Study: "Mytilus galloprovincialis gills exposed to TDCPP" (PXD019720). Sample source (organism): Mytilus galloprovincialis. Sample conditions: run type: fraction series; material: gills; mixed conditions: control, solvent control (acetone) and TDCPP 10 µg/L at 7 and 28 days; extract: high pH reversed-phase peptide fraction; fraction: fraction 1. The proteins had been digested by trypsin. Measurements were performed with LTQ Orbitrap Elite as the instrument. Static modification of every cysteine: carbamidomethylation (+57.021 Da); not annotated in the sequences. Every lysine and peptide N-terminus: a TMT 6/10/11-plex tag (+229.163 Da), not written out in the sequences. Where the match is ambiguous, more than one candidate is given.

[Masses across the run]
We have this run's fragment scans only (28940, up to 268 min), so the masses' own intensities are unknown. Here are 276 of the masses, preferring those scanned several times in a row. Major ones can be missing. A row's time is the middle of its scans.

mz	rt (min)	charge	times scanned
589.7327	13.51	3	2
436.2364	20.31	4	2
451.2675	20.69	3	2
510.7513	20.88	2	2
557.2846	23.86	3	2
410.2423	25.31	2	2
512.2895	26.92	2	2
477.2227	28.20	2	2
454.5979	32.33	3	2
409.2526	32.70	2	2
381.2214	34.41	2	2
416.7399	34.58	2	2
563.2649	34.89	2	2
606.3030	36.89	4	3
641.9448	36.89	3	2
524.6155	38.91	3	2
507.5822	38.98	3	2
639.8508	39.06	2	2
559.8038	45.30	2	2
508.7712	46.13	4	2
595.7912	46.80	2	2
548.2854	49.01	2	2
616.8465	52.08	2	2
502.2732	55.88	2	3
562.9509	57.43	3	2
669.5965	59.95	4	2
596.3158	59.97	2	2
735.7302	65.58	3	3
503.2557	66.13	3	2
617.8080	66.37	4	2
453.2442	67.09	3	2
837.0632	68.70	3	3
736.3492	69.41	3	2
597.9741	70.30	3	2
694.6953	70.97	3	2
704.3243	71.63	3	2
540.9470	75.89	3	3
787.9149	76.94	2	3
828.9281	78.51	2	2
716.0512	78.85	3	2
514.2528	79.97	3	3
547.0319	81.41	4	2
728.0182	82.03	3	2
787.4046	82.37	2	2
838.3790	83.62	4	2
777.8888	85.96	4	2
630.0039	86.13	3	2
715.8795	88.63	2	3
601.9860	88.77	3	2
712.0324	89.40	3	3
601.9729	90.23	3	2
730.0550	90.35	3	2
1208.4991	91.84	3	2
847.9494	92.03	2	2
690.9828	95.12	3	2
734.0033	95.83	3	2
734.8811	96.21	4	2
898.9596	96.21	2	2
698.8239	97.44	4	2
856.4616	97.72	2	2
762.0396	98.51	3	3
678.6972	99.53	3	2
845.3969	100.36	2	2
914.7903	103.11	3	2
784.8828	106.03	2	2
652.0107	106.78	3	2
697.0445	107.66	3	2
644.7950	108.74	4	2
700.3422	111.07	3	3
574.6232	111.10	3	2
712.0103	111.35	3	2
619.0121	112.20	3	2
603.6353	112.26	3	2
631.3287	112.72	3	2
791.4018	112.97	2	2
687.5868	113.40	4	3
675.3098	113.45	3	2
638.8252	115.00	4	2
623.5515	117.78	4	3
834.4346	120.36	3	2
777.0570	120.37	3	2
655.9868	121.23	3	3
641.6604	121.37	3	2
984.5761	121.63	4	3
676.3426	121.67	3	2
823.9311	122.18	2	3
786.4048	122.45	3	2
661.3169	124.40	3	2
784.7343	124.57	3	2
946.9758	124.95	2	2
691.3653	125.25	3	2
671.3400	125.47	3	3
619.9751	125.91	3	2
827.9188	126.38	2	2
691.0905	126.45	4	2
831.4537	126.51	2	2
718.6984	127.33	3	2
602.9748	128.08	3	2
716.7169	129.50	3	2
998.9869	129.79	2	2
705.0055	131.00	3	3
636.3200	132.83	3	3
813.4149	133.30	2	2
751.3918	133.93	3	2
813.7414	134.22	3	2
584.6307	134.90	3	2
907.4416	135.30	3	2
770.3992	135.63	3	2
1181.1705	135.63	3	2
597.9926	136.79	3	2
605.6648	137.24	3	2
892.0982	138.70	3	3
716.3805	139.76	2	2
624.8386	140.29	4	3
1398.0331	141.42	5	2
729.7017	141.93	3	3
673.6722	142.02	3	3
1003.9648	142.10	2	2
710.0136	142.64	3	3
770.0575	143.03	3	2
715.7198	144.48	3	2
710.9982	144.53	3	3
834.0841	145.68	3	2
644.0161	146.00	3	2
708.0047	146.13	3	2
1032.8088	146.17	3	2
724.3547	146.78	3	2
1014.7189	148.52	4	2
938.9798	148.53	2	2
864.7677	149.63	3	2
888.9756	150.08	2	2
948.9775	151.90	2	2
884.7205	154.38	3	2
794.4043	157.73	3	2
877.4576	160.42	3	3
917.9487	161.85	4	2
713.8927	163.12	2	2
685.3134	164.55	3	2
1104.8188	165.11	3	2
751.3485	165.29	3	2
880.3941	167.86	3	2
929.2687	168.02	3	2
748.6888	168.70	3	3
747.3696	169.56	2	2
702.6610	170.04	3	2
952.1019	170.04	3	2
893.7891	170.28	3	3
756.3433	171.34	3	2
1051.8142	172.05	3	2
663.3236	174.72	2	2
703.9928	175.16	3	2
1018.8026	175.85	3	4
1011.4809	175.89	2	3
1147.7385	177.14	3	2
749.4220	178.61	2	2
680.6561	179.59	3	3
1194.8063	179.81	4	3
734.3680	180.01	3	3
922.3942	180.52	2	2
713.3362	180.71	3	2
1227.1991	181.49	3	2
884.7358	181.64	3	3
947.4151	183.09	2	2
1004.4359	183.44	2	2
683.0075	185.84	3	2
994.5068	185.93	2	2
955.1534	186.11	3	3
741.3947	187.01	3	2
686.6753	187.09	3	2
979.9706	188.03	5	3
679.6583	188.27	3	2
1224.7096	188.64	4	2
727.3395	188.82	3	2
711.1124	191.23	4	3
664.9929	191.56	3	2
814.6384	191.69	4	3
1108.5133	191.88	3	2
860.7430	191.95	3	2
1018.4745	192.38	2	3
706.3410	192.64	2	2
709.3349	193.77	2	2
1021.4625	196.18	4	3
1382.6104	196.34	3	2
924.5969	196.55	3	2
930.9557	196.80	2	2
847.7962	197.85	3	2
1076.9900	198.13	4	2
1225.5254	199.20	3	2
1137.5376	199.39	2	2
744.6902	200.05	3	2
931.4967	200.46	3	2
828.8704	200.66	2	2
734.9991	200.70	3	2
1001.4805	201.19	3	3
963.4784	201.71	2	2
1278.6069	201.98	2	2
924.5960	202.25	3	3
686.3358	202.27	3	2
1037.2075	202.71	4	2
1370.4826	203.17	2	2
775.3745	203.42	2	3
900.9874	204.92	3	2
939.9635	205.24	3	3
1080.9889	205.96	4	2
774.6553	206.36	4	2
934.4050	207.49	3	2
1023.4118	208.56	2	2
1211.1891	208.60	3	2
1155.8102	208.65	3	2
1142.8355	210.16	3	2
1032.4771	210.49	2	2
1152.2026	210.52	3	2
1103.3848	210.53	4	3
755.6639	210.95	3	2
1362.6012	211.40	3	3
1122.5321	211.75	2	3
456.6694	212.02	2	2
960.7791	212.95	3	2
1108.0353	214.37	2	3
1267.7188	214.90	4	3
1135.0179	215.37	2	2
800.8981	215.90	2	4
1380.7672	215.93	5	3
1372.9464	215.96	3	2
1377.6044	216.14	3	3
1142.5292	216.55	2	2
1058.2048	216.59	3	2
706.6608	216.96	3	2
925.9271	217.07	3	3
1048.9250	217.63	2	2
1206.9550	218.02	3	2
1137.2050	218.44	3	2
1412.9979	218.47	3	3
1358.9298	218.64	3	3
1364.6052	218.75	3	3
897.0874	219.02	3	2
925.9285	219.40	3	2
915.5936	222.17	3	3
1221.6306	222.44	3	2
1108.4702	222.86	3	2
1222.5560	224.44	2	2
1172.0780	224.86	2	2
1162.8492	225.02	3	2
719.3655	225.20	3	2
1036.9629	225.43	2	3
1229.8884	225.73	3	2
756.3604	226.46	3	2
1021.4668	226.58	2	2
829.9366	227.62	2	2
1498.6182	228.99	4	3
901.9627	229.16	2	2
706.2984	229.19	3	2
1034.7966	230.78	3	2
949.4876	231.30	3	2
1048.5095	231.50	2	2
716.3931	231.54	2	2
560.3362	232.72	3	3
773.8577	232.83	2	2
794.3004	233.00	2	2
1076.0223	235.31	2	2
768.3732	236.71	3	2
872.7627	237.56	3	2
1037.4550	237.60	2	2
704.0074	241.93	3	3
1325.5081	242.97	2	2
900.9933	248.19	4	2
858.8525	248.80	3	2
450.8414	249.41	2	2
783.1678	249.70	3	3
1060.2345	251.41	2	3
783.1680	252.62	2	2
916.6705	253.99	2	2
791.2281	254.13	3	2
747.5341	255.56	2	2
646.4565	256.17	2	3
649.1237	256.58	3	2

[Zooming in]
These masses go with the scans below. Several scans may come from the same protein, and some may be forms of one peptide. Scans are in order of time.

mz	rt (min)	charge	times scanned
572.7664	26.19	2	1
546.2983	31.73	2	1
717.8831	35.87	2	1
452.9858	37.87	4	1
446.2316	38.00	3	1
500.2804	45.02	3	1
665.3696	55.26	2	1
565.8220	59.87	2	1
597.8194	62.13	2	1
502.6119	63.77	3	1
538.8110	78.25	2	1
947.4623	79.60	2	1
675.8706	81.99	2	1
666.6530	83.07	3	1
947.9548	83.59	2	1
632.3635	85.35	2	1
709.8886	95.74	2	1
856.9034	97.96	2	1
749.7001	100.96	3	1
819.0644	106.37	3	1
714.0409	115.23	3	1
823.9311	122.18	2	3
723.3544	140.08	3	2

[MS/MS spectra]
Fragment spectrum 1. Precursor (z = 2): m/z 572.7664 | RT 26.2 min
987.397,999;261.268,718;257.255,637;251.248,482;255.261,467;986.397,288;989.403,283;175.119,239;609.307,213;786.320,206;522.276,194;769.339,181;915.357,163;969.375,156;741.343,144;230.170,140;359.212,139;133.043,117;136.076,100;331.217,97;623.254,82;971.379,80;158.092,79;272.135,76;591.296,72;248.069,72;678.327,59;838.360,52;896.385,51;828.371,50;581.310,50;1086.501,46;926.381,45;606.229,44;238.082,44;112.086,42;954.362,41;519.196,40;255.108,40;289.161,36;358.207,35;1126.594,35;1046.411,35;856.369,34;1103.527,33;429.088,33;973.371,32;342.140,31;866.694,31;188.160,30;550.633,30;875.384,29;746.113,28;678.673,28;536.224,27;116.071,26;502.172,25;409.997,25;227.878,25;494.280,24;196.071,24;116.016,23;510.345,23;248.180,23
Leading candidate: EYSCSNR - very high, 99%
Source protein: Collagen, type XVIII, alpha (MGAL_10B039461, A0A8B6F7Q1)
Peak identities: imm(R-NH3) = 112.09; imm(C(cam)) = 133.04; imm(Y) = 136.08; y1-NH3 = 158.09; y1 = 175.12; whole tag = 230.17; y2-NH3 = 272.14; y2 = 289.16; a1 = 331.22; b1 = 359.21; a2 = 494.28; y4-NH3 = 519.20; b2 = 522.28; y4 = 536.22; a3 = 581.31; b3-H2O = 591.30; y5-NH3 = 606.23; b3 = 609.31; y5 = 623.25; a4 = 741.34; b4 = 769.34; y6 = 786.32; a5 = 828.37; b5-H2O = 838.36; b5 = 856.37

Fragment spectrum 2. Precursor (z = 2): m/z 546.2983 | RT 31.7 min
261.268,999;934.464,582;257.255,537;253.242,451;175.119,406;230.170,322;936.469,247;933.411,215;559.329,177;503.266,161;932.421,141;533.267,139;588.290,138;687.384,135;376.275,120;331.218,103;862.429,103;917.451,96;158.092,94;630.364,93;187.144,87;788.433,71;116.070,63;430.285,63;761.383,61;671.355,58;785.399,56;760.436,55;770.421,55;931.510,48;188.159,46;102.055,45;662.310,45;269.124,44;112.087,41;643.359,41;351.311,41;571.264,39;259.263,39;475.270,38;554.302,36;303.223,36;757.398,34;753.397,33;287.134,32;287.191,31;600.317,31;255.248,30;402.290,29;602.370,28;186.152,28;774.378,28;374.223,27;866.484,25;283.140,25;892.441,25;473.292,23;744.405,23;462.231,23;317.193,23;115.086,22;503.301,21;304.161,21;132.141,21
Leading candidate: TVEAGTER - very high, 99%
Source protein: Spectrin beta (MGAL_10B018928, A0A8B6F9T9)
Peak identities: imm(E) = 102.06; imm(R-NH3) = 112.09; y1-NH3 = 158.09; y1 = 175.12; whole tag = 230.17; y2-NH3 = 287.13; a1 = 303.22; y2 = 304.16; b1 = 331.22; a2 = 402.29; b2 = 430.29; y4 = 462.23; y5 = 533.27; b3 = 559.33; a4 = 602.37; b4 = 630.36; y6 = 662.31; b5 = 687.38; a6 = 760.44; y7 = 761.38; b6-H2O = 770.42; b6 = 788.43

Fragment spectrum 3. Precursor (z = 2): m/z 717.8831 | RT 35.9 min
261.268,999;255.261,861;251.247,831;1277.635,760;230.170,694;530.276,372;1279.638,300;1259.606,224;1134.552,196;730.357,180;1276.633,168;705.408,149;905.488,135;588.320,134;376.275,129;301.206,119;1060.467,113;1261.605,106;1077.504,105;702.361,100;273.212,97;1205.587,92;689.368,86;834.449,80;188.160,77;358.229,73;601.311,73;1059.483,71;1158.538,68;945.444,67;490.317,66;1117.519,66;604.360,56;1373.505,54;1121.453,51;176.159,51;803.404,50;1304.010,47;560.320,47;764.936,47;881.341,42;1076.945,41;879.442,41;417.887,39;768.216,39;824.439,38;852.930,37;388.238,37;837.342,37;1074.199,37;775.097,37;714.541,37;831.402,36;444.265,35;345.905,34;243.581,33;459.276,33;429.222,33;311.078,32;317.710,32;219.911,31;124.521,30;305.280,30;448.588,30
Leading candidate: AGGDAETNNK - very high, 99%
Source protein: Lupus La protein (MGAL_10B084019, A0A8B6G660)
Peak identities: whole tag = 230.17; a1 = 273.21; b1 = 301.21; b2 = 358.23; y1 = 376.28; y2 = 490.32; b4 = 530.28; b5 = 601.31; y3 = 604.36; a6 = 702.36; y4 = 705.41; b6 = 730.36; a7 = 803.40; b7 = 831.40; y5 = 834.45; y6 = 905.49; b8 = 945.44; b9 = 1059.48; y9 = 1134.55

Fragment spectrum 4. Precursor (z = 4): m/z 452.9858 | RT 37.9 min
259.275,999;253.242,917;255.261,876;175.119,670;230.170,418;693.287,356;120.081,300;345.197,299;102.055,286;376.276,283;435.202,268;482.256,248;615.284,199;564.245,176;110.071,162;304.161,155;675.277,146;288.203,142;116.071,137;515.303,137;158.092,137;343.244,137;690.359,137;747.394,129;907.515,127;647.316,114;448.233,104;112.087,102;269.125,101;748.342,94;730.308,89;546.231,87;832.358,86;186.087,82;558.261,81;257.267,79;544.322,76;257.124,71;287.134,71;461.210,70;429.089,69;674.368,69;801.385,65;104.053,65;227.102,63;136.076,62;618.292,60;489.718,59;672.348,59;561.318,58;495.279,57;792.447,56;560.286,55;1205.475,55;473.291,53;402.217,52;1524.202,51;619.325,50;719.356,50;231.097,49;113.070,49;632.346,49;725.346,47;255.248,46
Leading candidate: KDEEREEMER - very high, 98%
Source protein: Meiosis-specific nuclear structural protein 1 (MGAL_10B002829, A0A8B6FQY4)
Peak identities: imm(E) = 102.06; imm(M) = 104.05; imm(R-NH3) = 112.09; y1-NH3 = 158.09; y1 = 175.12; whole tag = 230.17; y2-NH3 = 287.13; y2 = 304.16; y3 = 435.20; y7^2 = 489.72; y4-H2O = 546.23; y4 = 564.25; y5-H2O = 675.28; y5 = 693.29; y6-NH3 = 832.36; y9-NH3 = 1205.48

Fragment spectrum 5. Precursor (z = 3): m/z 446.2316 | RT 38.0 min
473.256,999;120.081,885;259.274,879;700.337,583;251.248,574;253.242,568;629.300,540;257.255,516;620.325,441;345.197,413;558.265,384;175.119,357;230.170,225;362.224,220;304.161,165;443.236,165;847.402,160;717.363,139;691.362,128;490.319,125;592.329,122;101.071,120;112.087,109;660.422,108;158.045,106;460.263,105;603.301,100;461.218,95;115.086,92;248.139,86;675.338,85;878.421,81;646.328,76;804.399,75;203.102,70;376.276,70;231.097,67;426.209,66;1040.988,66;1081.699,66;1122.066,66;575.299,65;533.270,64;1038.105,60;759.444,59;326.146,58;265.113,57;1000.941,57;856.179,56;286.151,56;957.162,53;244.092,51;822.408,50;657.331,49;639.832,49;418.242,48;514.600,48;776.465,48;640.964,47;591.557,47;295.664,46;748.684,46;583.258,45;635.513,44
Leading candidate: DQFAADRER - very high, 99%
Source protein: Meiosis-specific nuclear structural protein 1 (MGAL_10B002829, A0A8B6FQY4)
Peak identities: imm(Q) = 101.07; imm(R-NH3) = 112.09; imm(F) = 120.08; y1 = 175.12; whole tag = 230.17; y2-H2O = 286.15; y2 = 304.16; b1 = 345.20; y3-NH3 = 443.24; y3 = 460.26; b2 = 473.26; y4-NH3 = 558.27; a3 = 592.33; b3-NH3 = 603.30; b3 = 620.33; y5-NH3 = 629.30; y5 = 646.33; b4 = 691.36; y6-NH3 = 700.34; y6 = 717.36; y7-NH3 = 847.40

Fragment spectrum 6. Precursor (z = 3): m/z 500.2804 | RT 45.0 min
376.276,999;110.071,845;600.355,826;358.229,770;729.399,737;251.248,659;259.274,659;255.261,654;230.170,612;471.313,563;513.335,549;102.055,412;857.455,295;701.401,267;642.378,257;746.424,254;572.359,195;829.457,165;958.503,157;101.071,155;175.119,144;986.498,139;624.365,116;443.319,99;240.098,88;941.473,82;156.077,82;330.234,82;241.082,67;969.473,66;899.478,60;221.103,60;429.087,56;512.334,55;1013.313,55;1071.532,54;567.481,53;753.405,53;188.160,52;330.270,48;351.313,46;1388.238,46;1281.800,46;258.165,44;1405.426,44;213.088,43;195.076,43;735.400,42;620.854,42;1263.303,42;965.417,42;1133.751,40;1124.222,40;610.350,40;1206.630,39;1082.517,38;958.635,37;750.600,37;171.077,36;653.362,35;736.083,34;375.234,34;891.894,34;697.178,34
Leading candidate: QLEEQEHK - very high, 99%
Source protein: Meiosis-specific nuclear structural protein 1 (MGAL_10B002829, A0A8B6FQY4)
Peak identities: imm(Q) = 101.07; imm(E) = 102.06; imm(H) = 110.07; whole tag = 230.17; a1 = 330.23; b1 = 358.23; y1 = 376.28; a2 = 443.32; b2 = 471.31; y2 = 513.34; a3 = 572.36; b3 = 600.36; y3-H2O = 624.37; y3 = 642.38; a4 = 701.40; b4 = 729.40; y4-NH3 = 753.41; a5 = 829.46; b5 = 857.46; y5 = 899.48; a6 = 958.50; b6-NH3 = 969.47; b6 = 986.50

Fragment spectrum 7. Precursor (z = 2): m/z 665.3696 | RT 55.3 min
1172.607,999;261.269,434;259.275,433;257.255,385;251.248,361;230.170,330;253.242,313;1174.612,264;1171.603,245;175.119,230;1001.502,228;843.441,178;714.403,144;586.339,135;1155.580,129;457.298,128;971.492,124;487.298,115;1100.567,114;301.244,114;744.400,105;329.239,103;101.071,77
Leading candidate: VQEQEQAIR - very high, 99%
Source protein: TNF receptor-associated factor 2 (MGAL_10B080022, A0A8B6E7Q3)
Peak identities: imm(Q) = 101.07; y1 = 175.12; whole tag = 230.17; a1 = 301.24; b1 = 329.24; b2 = 457.30; y4 = 487.30; b3 = 586.34; b4 = 714.40; y6 = 744.40; b5 = 843.44; b6 = 971.49; y8 = 1001.50

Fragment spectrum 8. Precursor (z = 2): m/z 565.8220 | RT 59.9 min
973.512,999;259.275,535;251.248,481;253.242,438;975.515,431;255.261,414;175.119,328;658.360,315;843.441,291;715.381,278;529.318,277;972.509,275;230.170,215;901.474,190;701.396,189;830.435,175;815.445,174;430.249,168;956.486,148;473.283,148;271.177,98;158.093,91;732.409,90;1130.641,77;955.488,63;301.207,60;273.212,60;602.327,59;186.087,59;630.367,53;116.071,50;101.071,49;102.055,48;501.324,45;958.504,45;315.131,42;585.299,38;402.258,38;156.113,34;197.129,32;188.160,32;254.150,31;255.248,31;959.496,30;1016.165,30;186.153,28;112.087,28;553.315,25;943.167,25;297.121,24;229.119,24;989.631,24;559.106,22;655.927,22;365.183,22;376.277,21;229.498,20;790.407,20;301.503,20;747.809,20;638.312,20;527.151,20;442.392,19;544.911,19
Leading candidate: AEVEGQLR - very high, 99%
Source protein: Rootletin (MGAL_10B000947, A0A8B6DRF6)
Peak identities: imm(Q) = 101.07; imm(E) = 102.06; imm(R-NH3) = 112.09; y1-NH3 = 158.09; y1 = 175.12; whole tag = 230.17; y2-NH3 = 271.18; a1 = 273.21; internal EGQ-H2O = 297.12; b1 = 301.21; internal EGQ = 315.13; a2 = 402.26; b2 = 430.25; y4 = 473.28; a3 = 501.32; b3 = 529.32; y5-NH3 = 585.30; y5 = 602.33; a4 = 630.37; b4 = 658.36; y6 = 701.40; b5 = 715.38; a6 = 815.45; y7 = 830.44; b6 = 843.44; parent = 1130.64

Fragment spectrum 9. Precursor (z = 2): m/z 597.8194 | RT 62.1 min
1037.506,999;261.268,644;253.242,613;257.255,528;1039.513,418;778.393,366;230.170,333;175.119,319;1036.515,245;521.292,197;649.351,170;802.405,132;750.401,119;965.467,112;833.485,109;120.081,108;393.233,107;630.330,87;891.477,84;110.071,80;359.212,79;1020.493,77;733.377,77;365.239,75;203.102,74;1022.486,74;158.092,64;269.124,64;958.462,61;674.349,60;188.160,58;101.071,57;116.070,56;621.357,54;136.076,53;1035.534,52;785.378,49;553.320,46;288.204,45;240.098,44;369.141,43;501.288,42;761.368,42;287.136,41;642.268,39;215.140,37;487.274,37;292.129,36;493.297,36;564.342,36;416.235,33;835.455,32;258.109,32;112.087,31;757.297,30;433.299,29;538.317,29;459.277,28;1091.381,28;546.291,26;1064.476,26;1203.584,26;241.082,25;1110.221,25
Leading candidate: YQQELER - very high, 99%
Source protein: Meiosis-specific nuclear structural protein 1 (MGAL_10B002829, A0A8B6FQY4)
Peak identities: imm(Q) = 101.07; imm(R-NH3) = 112.09; imm(Y) = 136.08; y1-NH3 = 158.09; y1 = 175.12; whole tag = 230.17; y2-NH3 = 287.14; a1 = 365.24; b1 = 393.23; a2 = 493.30; b2 = 521.29; y4 = 546.29; a3 = 621.36; b3 = 649.35; y5 = 674.35; a4 = 750.40; b4-NH3 = 761.37; b4 = 778.39; y6-NH3 = 785.38; y6 = 802.41; b5 = 891.48

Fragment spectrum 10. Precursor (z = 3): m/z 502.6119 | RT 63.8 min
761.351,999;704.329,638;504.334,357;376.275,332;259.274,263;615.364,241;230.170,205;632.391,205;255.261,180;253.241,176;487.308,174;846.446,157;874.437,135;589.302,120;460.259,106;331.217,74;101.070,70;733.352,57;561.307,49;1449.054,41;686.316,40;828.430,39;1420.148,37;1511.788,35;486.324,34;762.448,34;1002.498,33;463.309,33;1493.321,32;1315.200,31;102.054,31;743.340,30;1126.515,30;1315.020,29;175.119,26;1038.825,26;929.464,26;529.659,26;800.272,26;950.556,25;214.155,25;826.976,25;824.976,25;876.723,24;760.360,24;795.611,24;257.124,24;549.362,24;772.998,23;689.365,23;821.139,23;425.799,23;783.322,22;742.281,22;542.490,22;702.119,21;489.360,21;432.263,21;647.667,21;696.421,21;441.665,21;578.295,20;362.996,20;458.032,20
Leading candidate: TEEDGIQQK - very high, 99%
Source protein: Rootletin (MGAL_10B000947, A0A8B6DRF6)
Peak identities: imm(Q) = 101.07; imm(E) = 102.05; whole tag = 230.17; internal QQ = 257.12; b1 = 331.22; y1 = 376.28; a2 = 432.26; b2 = 460.26; y2-H2O = 486.32; y2-NH3 = 487.31; y2 = 504.33; a3 = 561.31; b3 = 589.30; y3-NH3 = 615.36; y3 = 632.39; b4-H2O = 686.32; b4 = 704.33; a5 = 733.35; b5-H2O = 743.34; b5 = 761.35; b6 = 874.44; b7 = 1002.50

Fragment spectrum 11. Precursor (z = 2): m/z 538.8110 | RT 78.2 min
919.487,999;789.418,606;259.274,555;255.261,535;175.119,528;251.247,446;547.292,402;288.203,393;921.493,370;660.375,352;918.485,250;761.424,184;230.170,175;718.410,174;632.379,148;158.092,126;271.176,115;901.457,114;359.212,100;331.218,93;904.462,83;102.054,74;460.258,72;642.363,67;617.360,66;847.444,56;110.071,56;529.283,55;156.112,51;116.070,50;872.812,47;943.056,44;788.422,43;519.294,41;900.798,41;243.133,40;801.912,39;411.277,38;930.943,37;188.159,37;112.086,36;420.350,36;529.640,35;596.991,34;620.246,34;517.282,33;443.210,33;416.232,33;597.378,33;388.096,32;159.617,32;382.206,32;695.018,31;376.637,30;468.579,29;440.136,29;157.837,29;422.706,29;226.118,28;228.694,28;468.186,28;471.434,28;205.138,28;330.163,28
Leading candidate: ETSLELR - high, 85%
Source protein: Meiosis-specific nuclear structural protein 1 (MGAL_10B002829, A0A8B6FQY4)
Peak identities: imm(E) = 102.05; imm(R-NH3) = 112.09; y1-NH3 = 158.09; y1 = 175.12; whole tag = 230.17; y2-NH3 = 271.18; y2 = 288.20; internal SLE = 330.16; a1 = 331.22; b1 = 359.21; b2 = 460.26; a3 = 519.29; b3-H2O = 529.28; b3 = 547.29; y5 = 617.36; a4 = 632.38; b4-H2O = 642.36; b4 = 660.38; y6 = 718.41; a5 = 761.42; b5 = 789.42

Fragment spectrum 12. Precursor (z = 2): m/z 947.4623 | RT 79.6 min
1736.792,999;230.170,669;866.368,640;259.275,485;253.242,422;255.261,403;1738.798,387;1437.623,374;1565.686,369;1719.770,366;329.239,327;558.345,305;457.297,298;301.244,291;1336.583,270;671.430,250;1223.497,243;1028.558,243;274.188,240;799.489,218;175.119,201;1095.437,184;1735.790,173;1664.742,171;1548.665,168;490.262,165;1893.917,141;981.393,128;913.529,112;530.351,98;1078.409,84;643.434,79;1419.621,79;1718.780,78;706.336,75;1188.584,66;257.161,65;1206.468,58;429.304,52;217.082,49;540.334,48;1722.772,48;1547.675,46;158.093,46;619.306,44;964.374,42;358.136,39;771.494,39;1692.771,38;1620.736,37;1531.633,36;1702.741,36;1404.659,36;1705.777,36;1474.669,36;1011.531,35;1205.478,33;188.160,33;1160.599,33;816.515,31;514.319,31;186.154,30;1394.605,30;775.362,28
Leading candidate: VQTLQNDCSESEVR - very high, 99%
Source protein: Rootletin (MGAL_10B000947, A0A8B6DRF6)
Peak identities: y1-NH3 = 158.09; y1 = 175.12; internal SE = 217.08; whole tag = 230.17; y2-NH3 = 257.16; y2 = 274.19; a1 = 301.24; b1 = 329.24; internal QND = 358.14; a2 = 429.30; b2 = 457.30; y4 = 490.26; a3 = 530.35; b3-H2O = 540.33; b3 = 558.35; y5 = 619.31; a4 = 643.43; b4 = 671.43; y6 = 706.34; a5 = 771.49; b5 = 799.49; y7 = 866.37; b6 = 913.53; y8-NH3 = 964.37; y8 = 981.39; b7-NH3 = 1011.53; b7 = 1028.56; y9-NH3 = 1078.41; y9 = 1095.44; a8 = 1160.60; b8 = 1188.58; y10-H2O = 1205.48; y10-NH3 = 1206.47; y10 = 1223.50; y11 = 1336.58; b10 = 1404.66; y12-H2O = 1419.62; y12 = 1437.62; b11-NH3 = 1474.67; y13-H2O = 1547.68; y13-NH3 = 1548.67; y13 = 1565.69; b12 = 1620.74; parent = 1893.92

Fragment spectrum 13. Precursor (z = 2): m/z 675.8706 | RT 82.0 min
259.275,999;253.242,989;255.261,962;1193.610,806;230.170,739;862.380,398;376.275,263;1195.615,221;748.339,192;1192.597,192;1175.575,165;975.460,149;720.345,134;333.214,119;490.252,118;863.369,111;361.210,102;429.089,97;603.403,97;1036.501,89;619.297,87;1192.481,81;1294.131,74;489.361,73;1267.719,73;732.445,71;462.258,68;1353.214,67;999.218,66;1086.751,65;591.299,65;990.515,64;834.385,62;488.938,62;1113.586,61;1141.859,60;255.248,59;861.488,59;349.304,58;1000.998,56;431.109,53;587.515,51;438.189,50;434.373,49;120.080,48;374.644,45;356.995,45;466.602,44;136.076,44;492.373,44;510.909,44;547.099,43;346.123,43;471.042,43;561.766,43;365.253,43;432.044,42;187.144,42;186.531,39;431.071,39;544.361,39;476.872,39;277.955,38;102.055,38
Leading candidate: MEEENIK - very high, 99%
Source protein: Meiosis-specific nuclear structural protein 1 (MGAL_10B002829, A0A8B6FQY4)
Peak identities: imm(E) = 102.06; whole tag = 230.17; a1 = 333.21; b1 = 361.21; y1 = 376.28; a2 = 462.26; y2 = 489.36; b2 = 490.25; a3 = 591.30; y3 = 603.40; b3 = 619.30; a4 = 720.35; y4 = 732.45; b4 = 748.34; a5 = 834.39; y5 = 861.49; b5 = 862.38; b6 = 975.46

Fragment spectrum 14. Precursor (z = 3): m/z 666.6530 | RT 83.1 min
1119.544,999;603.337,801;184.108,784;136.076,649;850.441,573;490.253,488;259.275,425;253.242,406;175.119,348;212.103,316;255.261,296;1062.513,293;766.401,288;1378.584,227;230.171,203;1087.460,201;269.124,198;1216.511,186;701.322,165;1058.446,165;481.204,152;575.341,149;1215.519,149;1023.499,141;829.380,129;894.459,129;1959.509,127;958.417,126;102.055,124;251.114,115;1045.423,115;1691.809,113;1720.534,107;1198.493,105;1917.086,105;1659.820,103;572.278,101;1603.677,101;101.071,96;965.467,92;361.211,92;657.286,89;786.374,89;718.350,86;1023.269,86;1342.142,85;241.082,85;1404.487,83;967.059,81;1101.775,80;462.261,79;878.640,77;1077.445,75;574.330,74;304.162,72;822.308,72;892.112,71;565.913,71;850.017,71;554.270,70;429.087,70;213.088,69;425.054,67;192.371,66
Leading candidate: MELYQEEQEERER - very high, 99%
Source protein: Meiosis-specific nuclear structural protein 1 (MGAL_10B002829, A0A8B6FQY4)
Peak identities: imm(Q) = 101.07; imm(E) = 102.06; imm(Y) = 136.08; y1 = 175.12; whole tag = 230.17; y2 = 304.16; b1 = 361.21; a2 = 462.26; b2 = 490.25; y4-NH3 = 572.28; a3 = 575.34; b3 = 603.34; y5-NH3 = 701.32; y5 = 718.35; b4 = 766.40; y6-NH3 = 829.38; b5 = 894.46; y7-NH3 = 958.42; b6 = 1023.50; y8-NH3 = 1087.46; y9-NH3 = 1215.52; y10-NH3 = 1378.58

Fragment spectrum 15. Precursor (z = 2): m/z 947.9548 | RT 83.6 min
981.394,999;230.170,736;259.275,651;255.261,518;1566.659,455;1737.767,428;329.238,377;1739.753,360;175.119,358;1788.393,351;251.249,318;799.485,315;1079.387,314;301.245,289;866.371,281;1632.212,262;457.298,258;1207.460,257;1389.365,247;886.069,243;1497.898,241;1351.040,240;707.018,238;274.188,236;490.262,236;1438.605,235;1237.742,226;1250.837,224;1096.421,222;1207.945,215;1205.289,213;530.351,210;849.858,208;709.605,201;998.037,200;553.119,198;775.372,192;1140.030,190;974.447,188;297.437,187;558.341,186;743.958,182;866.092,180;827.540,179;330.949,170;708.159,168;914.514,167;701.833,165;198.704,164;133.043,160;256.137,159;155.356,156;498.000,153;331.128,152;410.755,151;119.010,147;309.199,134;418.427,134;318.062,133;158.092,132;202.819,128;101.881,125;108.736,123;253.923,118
Against scan 12, the neutral mass is about 0.98 Da heavier. The peaks in common include scan 12's b2, b3, b5, y1, y2, y4, y7 and y8. Shifted by that mass: that scan's b6 to 914.51, y9 to 1096.42, y12 to 1438.61, y13 to 1566.66.
Leading candidate: VQTLQN[+0.9840]DCSESEVR - very high, 99%
Source protein: Rootletin (MGAL_10B000947, A0A8B6DRF6)
Peak identities: imm(C(cam)) = 133.04; y1-NH3 = 158.09; y1 = 175.12; whole tag = 230.17; y2 = 274.19; a1 = 301.25; b1 = 329.24; b2 = 457.30; y4 = 490.26; a3 = 530.35; b3 = 558.34; b5 = 799.49; y7 = 866.37; b6 = 914.51; y8 = 981.39; y9-NH3 = 1079.39; y9 = 1096.42; y10-NH3 = 1207.46; y12 = 1438.61; y13 = 1566.66

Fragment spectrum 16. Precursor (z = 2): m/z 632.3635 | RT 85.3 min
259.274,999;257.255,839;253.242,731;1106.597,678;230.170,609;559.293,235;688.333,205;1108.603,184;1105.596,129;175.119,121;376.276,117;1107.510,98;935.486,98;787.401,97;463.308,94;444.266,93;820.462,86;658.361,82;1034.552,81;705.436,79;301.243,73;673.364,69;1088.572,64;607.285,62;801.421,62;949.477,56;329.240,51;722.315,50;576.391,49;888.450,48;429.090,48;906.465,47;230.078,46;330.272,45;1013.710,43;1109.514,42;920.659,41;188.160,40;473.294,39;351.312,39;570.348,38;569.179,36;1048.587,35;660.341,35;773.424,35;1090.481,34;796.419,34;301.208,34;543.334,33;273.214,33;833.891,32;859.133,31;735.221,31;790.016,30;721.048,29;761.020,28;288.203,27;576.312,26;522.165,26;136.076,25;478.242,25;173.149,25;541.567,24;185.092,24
Leading candidate: VDDEISK - very high, 99%
Source protein: C1q domain-containing protein (MGAL_10B042924, A0A8B6HHS6)
Peak identities: whole tag = 230.17; a1 = 301.24; b1 = 329.24; y1 = 376.28; b2 = 444.27; y2 = 463.31; b3 = 559.29; y3 = 576.39; a4 = 660.34; b4 = 688.33; y4 = 705.44; a5 = 773.42; b5 = 801.42; y5 = 820.46; b6 = 888.45; y6 = 935.49
Another precursor seems to contribute: ALEDEMTAR/2 at m/z 632.82, with y1 = 175.12; y4 = 478.24; b3 = 543.33; y5 = 607.29; b4 = 658.36; y6 = 722.32; b5 = 787.40

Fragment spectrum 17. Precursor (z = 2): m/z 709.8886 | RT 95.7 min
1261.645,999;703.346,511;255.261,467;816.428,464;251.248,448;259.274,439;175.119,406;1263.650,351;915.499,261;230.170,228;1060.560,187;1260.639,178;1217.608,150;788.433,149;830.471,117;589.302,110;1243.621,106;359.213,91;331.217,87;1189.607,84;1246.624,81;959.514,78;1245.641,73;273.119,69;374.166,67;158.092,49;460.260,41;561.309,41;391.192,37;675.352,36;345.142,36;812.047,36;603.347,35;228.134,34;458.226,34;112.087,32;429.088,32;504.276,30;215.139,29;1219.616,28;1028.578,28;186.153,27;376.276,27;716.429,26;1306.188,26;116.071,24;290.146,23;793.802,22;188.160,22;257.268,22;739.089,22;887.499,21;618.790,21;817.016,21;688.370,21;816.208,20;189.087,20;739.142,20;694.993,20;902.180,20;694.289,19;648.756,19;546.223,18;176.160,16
Leading candidate: ETENLVLTDR - very high, 99%
Source protein: Rootletin (MGAL_10B000947, A0A8B6DRF6)
Peak identities: imm(R-NH3) = 112.09; y1-NH3 = 158.09; y1 = 175.12; whole tag = 230.17; y2-NH3 = 273.12; y2 = 290.15; a1 = 331.22; internal TEN = 345.14; b1 = 359.21; y3-NH3 = 374.17; y3 = 391.19; internal TENL = 458.23; b2 = 460.26; y4 = 504.28; a3 = 561.31; b3 = 589.30; y5 = 603.35; a4 = 675.35; b4 = 703.35; y6 = 716.43; a5 = 788.43; b5 = 816.43; y7 = 830.47; a6 = 887.50; b6 = 915.50; y8 = 959.51; b7 = 1028.58; y9 = 1060.56

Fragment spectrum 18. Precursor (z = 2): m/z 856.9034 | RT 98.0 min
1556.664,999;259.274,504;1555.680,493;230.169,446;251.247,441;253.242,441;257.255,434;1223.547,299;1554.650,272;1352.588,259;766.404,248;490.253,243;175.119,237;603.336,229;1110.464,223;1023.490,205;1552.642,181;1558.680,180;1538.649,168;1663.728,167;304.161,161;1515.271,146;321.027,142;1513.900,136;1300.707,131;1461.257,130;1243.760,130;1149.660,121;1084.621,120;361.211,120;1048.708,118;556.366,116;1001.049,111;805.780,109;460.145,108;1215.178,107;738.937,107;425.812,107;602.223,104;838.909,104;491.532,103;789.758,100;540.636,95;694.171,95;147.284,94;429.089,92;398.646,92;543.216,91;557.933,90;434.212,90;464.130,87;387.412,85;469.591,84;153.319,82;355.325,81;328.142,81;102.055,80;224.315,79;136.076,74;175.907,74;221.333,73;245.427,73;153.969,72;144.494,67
Compared with scan 14, this peptide measures about 285.14 Da lighter. The peaks in common include scan 14's b1, b2, b3, b4, b6, y1 and y2.
Leading candidate: MELYQEEQEER - very high, 99%
Source protein: Meiosis-specific nuclear structural protein 1 (MGAL_10B002829, A0A8B6FQY4)
Peak identities: imm(E) = 102.06; imm(Y) = 136.08; y1 = 175.12; whole tag = 230.17; y2 = 304.16; b1 = 361.21; b2 = 490.25; b3 = 603.34; b4 = 766.40; b6 = 1023.49; y8 = 1110.46; y9 = 1223.55; y10 = 1352.59

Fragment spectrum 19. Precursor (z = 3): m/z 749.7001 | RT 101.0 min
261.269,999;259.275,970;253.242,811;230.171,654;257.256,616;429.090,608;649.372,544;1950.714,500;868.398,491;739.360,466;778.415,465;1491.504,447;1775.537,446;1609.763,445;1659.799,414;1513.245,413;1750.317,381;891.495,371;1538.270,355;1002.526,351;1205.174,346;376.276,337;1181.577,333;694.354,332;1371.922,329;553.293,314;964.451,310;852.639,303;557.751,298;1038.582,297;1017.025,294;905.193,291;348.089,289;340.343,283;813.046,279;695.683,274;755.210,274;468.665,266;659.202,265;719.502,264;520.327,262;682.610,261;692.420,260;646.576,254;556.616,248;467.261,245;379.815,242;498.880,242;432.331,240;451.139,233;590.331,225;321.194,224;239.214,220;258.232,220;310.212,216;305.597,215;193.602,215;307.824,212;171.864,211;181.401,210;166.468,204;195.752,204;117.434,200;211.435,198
Leading candidate: GEHGEEMEVELEESGK - very high, 99%
Source protein: Myosin heavy chain (MGAL_10B091605, A0A8B6F4D6)
Peak identities: whole tag = 230.17; y1 = 376.28; y3 = 520.33; b3 = 553.29; y4 = 649.37; b5 = 739.36; y5 = 778.42; b6 = 868.40; y6 = 891.50; y7-H2O = 1002.53

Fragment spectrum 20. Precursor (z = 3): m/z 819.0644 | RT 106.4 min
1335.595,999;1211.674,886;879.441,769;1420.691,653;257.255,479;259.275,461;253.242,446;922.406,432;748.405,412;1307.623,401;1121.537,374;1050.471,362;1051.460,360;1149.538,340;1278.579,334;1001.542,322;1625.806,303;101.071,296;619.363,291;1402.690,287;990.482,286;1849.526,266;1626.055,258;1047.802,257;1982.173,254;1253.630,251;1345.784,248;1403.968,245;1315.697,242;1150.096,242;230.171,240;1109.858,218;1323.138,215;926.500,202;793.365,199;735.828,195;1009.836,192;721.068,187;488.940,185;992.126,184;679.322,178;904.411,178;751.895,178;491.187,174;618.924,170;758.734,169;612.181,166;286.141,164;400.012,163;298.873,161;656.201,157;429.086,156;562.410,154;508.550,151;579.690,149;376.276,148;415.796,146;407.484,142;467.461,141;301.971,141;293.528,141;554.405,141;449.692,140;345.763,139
Leading candidate: no confident match

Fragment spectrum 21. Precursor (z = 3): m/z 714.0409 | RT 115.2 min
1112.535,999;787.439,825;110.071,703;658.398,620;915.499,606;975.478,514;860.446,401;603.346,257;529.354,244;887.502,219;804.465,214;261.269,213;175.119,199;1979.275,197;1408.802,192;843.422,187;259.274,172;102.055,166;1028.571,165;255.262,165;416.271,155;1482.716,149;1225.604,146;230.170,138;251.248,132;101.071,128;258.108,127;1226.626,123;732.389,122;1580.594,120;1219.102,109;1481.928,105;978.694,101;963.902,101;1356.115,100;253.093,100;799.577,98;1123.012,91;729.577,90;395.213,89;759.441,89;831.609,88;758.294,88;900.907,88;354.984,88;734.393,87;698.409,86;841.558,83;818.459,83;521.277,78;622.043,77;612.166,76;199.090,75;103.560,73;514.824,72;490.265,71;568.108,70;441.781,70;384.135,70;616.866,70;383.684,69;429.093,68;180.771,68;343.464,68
Leading candidate: SVLEEQIHDQEIEVSR - very high, 99%
Source protein: Uncharacterized protein (MGAL_10B048308, A0A8B6EZ72)
Peak identities: imm(Q) = 101.07; imm(E) = 102.06; imm(H) = 110.07; y1 = 175.12; whole tag = 230.17; internal HD = 253.09; internal EQ = 258.11; b2 = 416.27; y4 = 490.27; b3 = 529.35; y5 = 603.35; b4 = 658.40; y6 = 732.39; a5 = 759.44; b5 = 787.44; y7-NH3 = 843.42; y7 = 860.45; a6 = 887.50; b6 = 915.50; y8 = 975.48; y9 = 1112.54; y10 = 1225.60; y12 = 1482.72

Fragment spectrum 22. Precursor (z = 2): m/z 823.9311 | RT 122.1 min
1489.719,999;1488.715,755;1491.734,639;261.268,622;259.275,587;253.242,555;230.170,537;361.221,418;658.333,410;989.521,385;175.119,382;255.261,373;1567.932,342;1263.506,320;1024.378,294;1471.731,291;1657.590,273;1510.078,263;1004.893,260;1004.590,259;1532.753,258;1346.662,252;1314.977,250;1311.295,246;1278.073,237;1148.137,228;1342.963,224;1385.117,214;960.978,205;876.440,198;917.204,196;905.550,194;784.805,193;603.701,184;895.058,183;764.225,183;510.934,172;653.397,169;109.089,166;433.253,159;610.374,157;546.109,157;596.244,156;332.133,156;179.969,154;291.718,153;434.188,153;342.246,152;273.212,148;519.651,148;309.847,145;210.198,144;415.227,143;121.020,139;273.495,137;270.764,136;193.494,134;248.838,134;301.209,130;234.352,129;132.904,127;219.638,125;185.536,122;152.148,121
Leading candidate: ANQDLASELDSVR - high, 90%
Source protein: Uncharacterized protein (MGAL_10B048308, A0A8B6EZ72)
Peak identities: y1 = 175.12; whole tag = 230.17; a1 = 273.21; b1 = 301.21; y3 = 361.22; b4 = 658.33; y8 = 876.44; y9 = 989.52; y12 = 1346.66

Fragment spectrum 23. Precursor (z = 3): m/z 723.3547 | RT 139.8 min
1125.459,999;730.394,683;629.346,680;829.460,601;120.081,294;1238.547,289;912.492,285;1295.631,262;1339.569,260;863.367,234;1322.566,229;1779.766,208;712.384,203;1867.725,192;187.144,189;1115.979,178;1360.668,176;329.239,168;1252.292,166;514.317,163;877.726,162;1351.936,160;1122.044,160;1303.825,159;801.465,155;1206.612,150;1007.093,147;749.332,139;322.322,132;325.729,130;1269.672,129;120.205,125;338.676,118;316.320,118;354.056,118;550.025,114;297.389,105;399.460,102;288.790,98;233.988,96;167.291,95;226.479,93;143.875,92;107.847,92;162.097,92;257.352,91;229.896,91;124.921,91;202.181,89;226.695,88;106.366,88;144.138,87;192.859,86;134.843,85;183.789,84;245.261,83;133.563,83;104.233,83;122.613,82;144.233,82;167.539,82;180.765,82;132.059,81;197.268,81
Leading candidate: VQGDTVTLFDNCEEVGR - very high, 99%
Source protein: Collagen, type XVIII, alpha (MGAL_10B039461, A0A8B6F7Q1)
Peak identities: imm(F) = 120.08; b1 = 329.24; b3 = 514.32; b4 = 629.35; b5-H2O = 712.38; b5 = 730.39; y6 = 749.33; a6 = 801.47; b6 = 829.46; y7 = 863.37; b7-H2O = 912.49; y9 = 1125.46; y10 = 1238.55; y11-NH3 = 1322.57

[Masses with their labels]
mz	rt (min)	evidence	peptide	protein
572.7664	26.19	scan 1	EYSCSNR	Collagen, type XVIII, alpha (A0A8B6F7Q1)
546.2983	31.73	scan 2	TVEAGTER	Spectrin beta (A0A8B6F9T9)
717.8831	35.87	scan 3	AGGDAETNNK	Lupus La protein (A0A8B6G660)
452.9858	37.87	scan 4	KDEEREEMER	Meiosis-specific nuclear structural protein 1 (A0A8B6FQY4)
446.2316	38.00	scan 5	DQFAADRER	Meiosis-specific nuclear structural protein 1 (A0A8B6FQY4)
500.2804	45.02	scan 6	QLEEQEHK	Meiosis-specific nuclear structural protein 1 (A0A8B6FQY4)
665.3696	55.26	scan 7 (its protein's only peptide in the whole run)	VQEQEQAIR	TNF receptor-associated factor 2 (A0A8B6E7Q3) (rests on one peptide)
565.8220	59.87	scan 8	AEVEGQLR	Rootletin (A0A8B6DRF6)
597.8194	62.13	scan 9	YQQELER	Meiosis-specific nuclear structural protein 1 (A0A8B6FQY4)
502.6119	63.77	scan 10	TEEDGIQQK	Rootletin (A0A8B6DRF6)
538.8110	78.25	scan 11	ETSLELR	Meiosis-specific nuclear structural protein 1 (A0A8B6FQY4)
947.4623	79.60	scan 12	VQTLQNDCSESEVR	Rootletin (A0A8B6DRF6)
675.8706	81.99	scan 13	MEEENIK	Meiosis-specific nuclear structural protein 1 (A0A8B6FQY4)
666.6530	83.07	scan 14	MELYQEEQEERER	Meiosis-specific nuclear structural protein 1 (A0A8B6FQY4)
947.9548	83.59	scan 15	VQTLQN[+0.9840]DCSESEVR	Rootletin (A0A8B6DRF6)
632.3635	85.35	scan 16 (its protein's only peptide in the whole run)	VDDEISK	C1q domain-containing protein (A0A8B6HHS6) (rests on one peptide)
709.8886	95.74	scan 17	ETENLVLTDR	Rootletin (A0A8B6DRF6)
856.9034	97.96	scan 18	MELYQEEQEER	Meiosis-specific nuclear structural protein 1 (A0A8B6FQY4)
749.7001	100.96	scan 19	GEHGEEMEVELEESGK	Myosin heavy chain (A0A8B6F4D6)
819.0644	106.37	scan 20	not assigned	-
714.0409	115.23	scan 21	SVLEEQIHDQEIEVSR	Uncharacterized protein (A0A8B6EZ72)
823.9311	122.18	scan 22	ANQDLASELDSVR	Uncharacterized protein (A0A8B6EZ72)
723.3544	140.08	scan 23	VQGDTVTLFDNCEEVGR	Collagen, type XVIII, alpha (A0A8B6F7Q1)

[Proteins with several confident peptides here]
- Scans 1 and 23: 2 peptides of Collagen, type XVIII, alpha (MGAL_10B039461, A0A8B6F7Q1). These scans cover residues 294-310 and 1479-1485 of its 1499 residues.
- Scans 4, 5, 6, 9, 11, 13, 14 and 18: 8 peptides of Meiosis-specific nuclear structural protein 1 (MGAL_10B002829, A0A8B6FQY4). These scans cover residues 114-120, 185-199, 298-304, 344-353, 356-368 and 452-460 of its 537 residues.
- Scans 8, 10, 12, 15 and 17: 4 peptides of Rootletin (MGAL_10B000947, A0A8B6DRF6). These scans cover residues 5-14, 46-54, 120-133 and 135-142 of its 210 residues.
- Scans 21 and 22: 2 peptides of Uncharacterized protein (MGAL_10B048308, A0A8B6EZ72). These scans cover residues 494-509 and 534-546 of its 589 residues.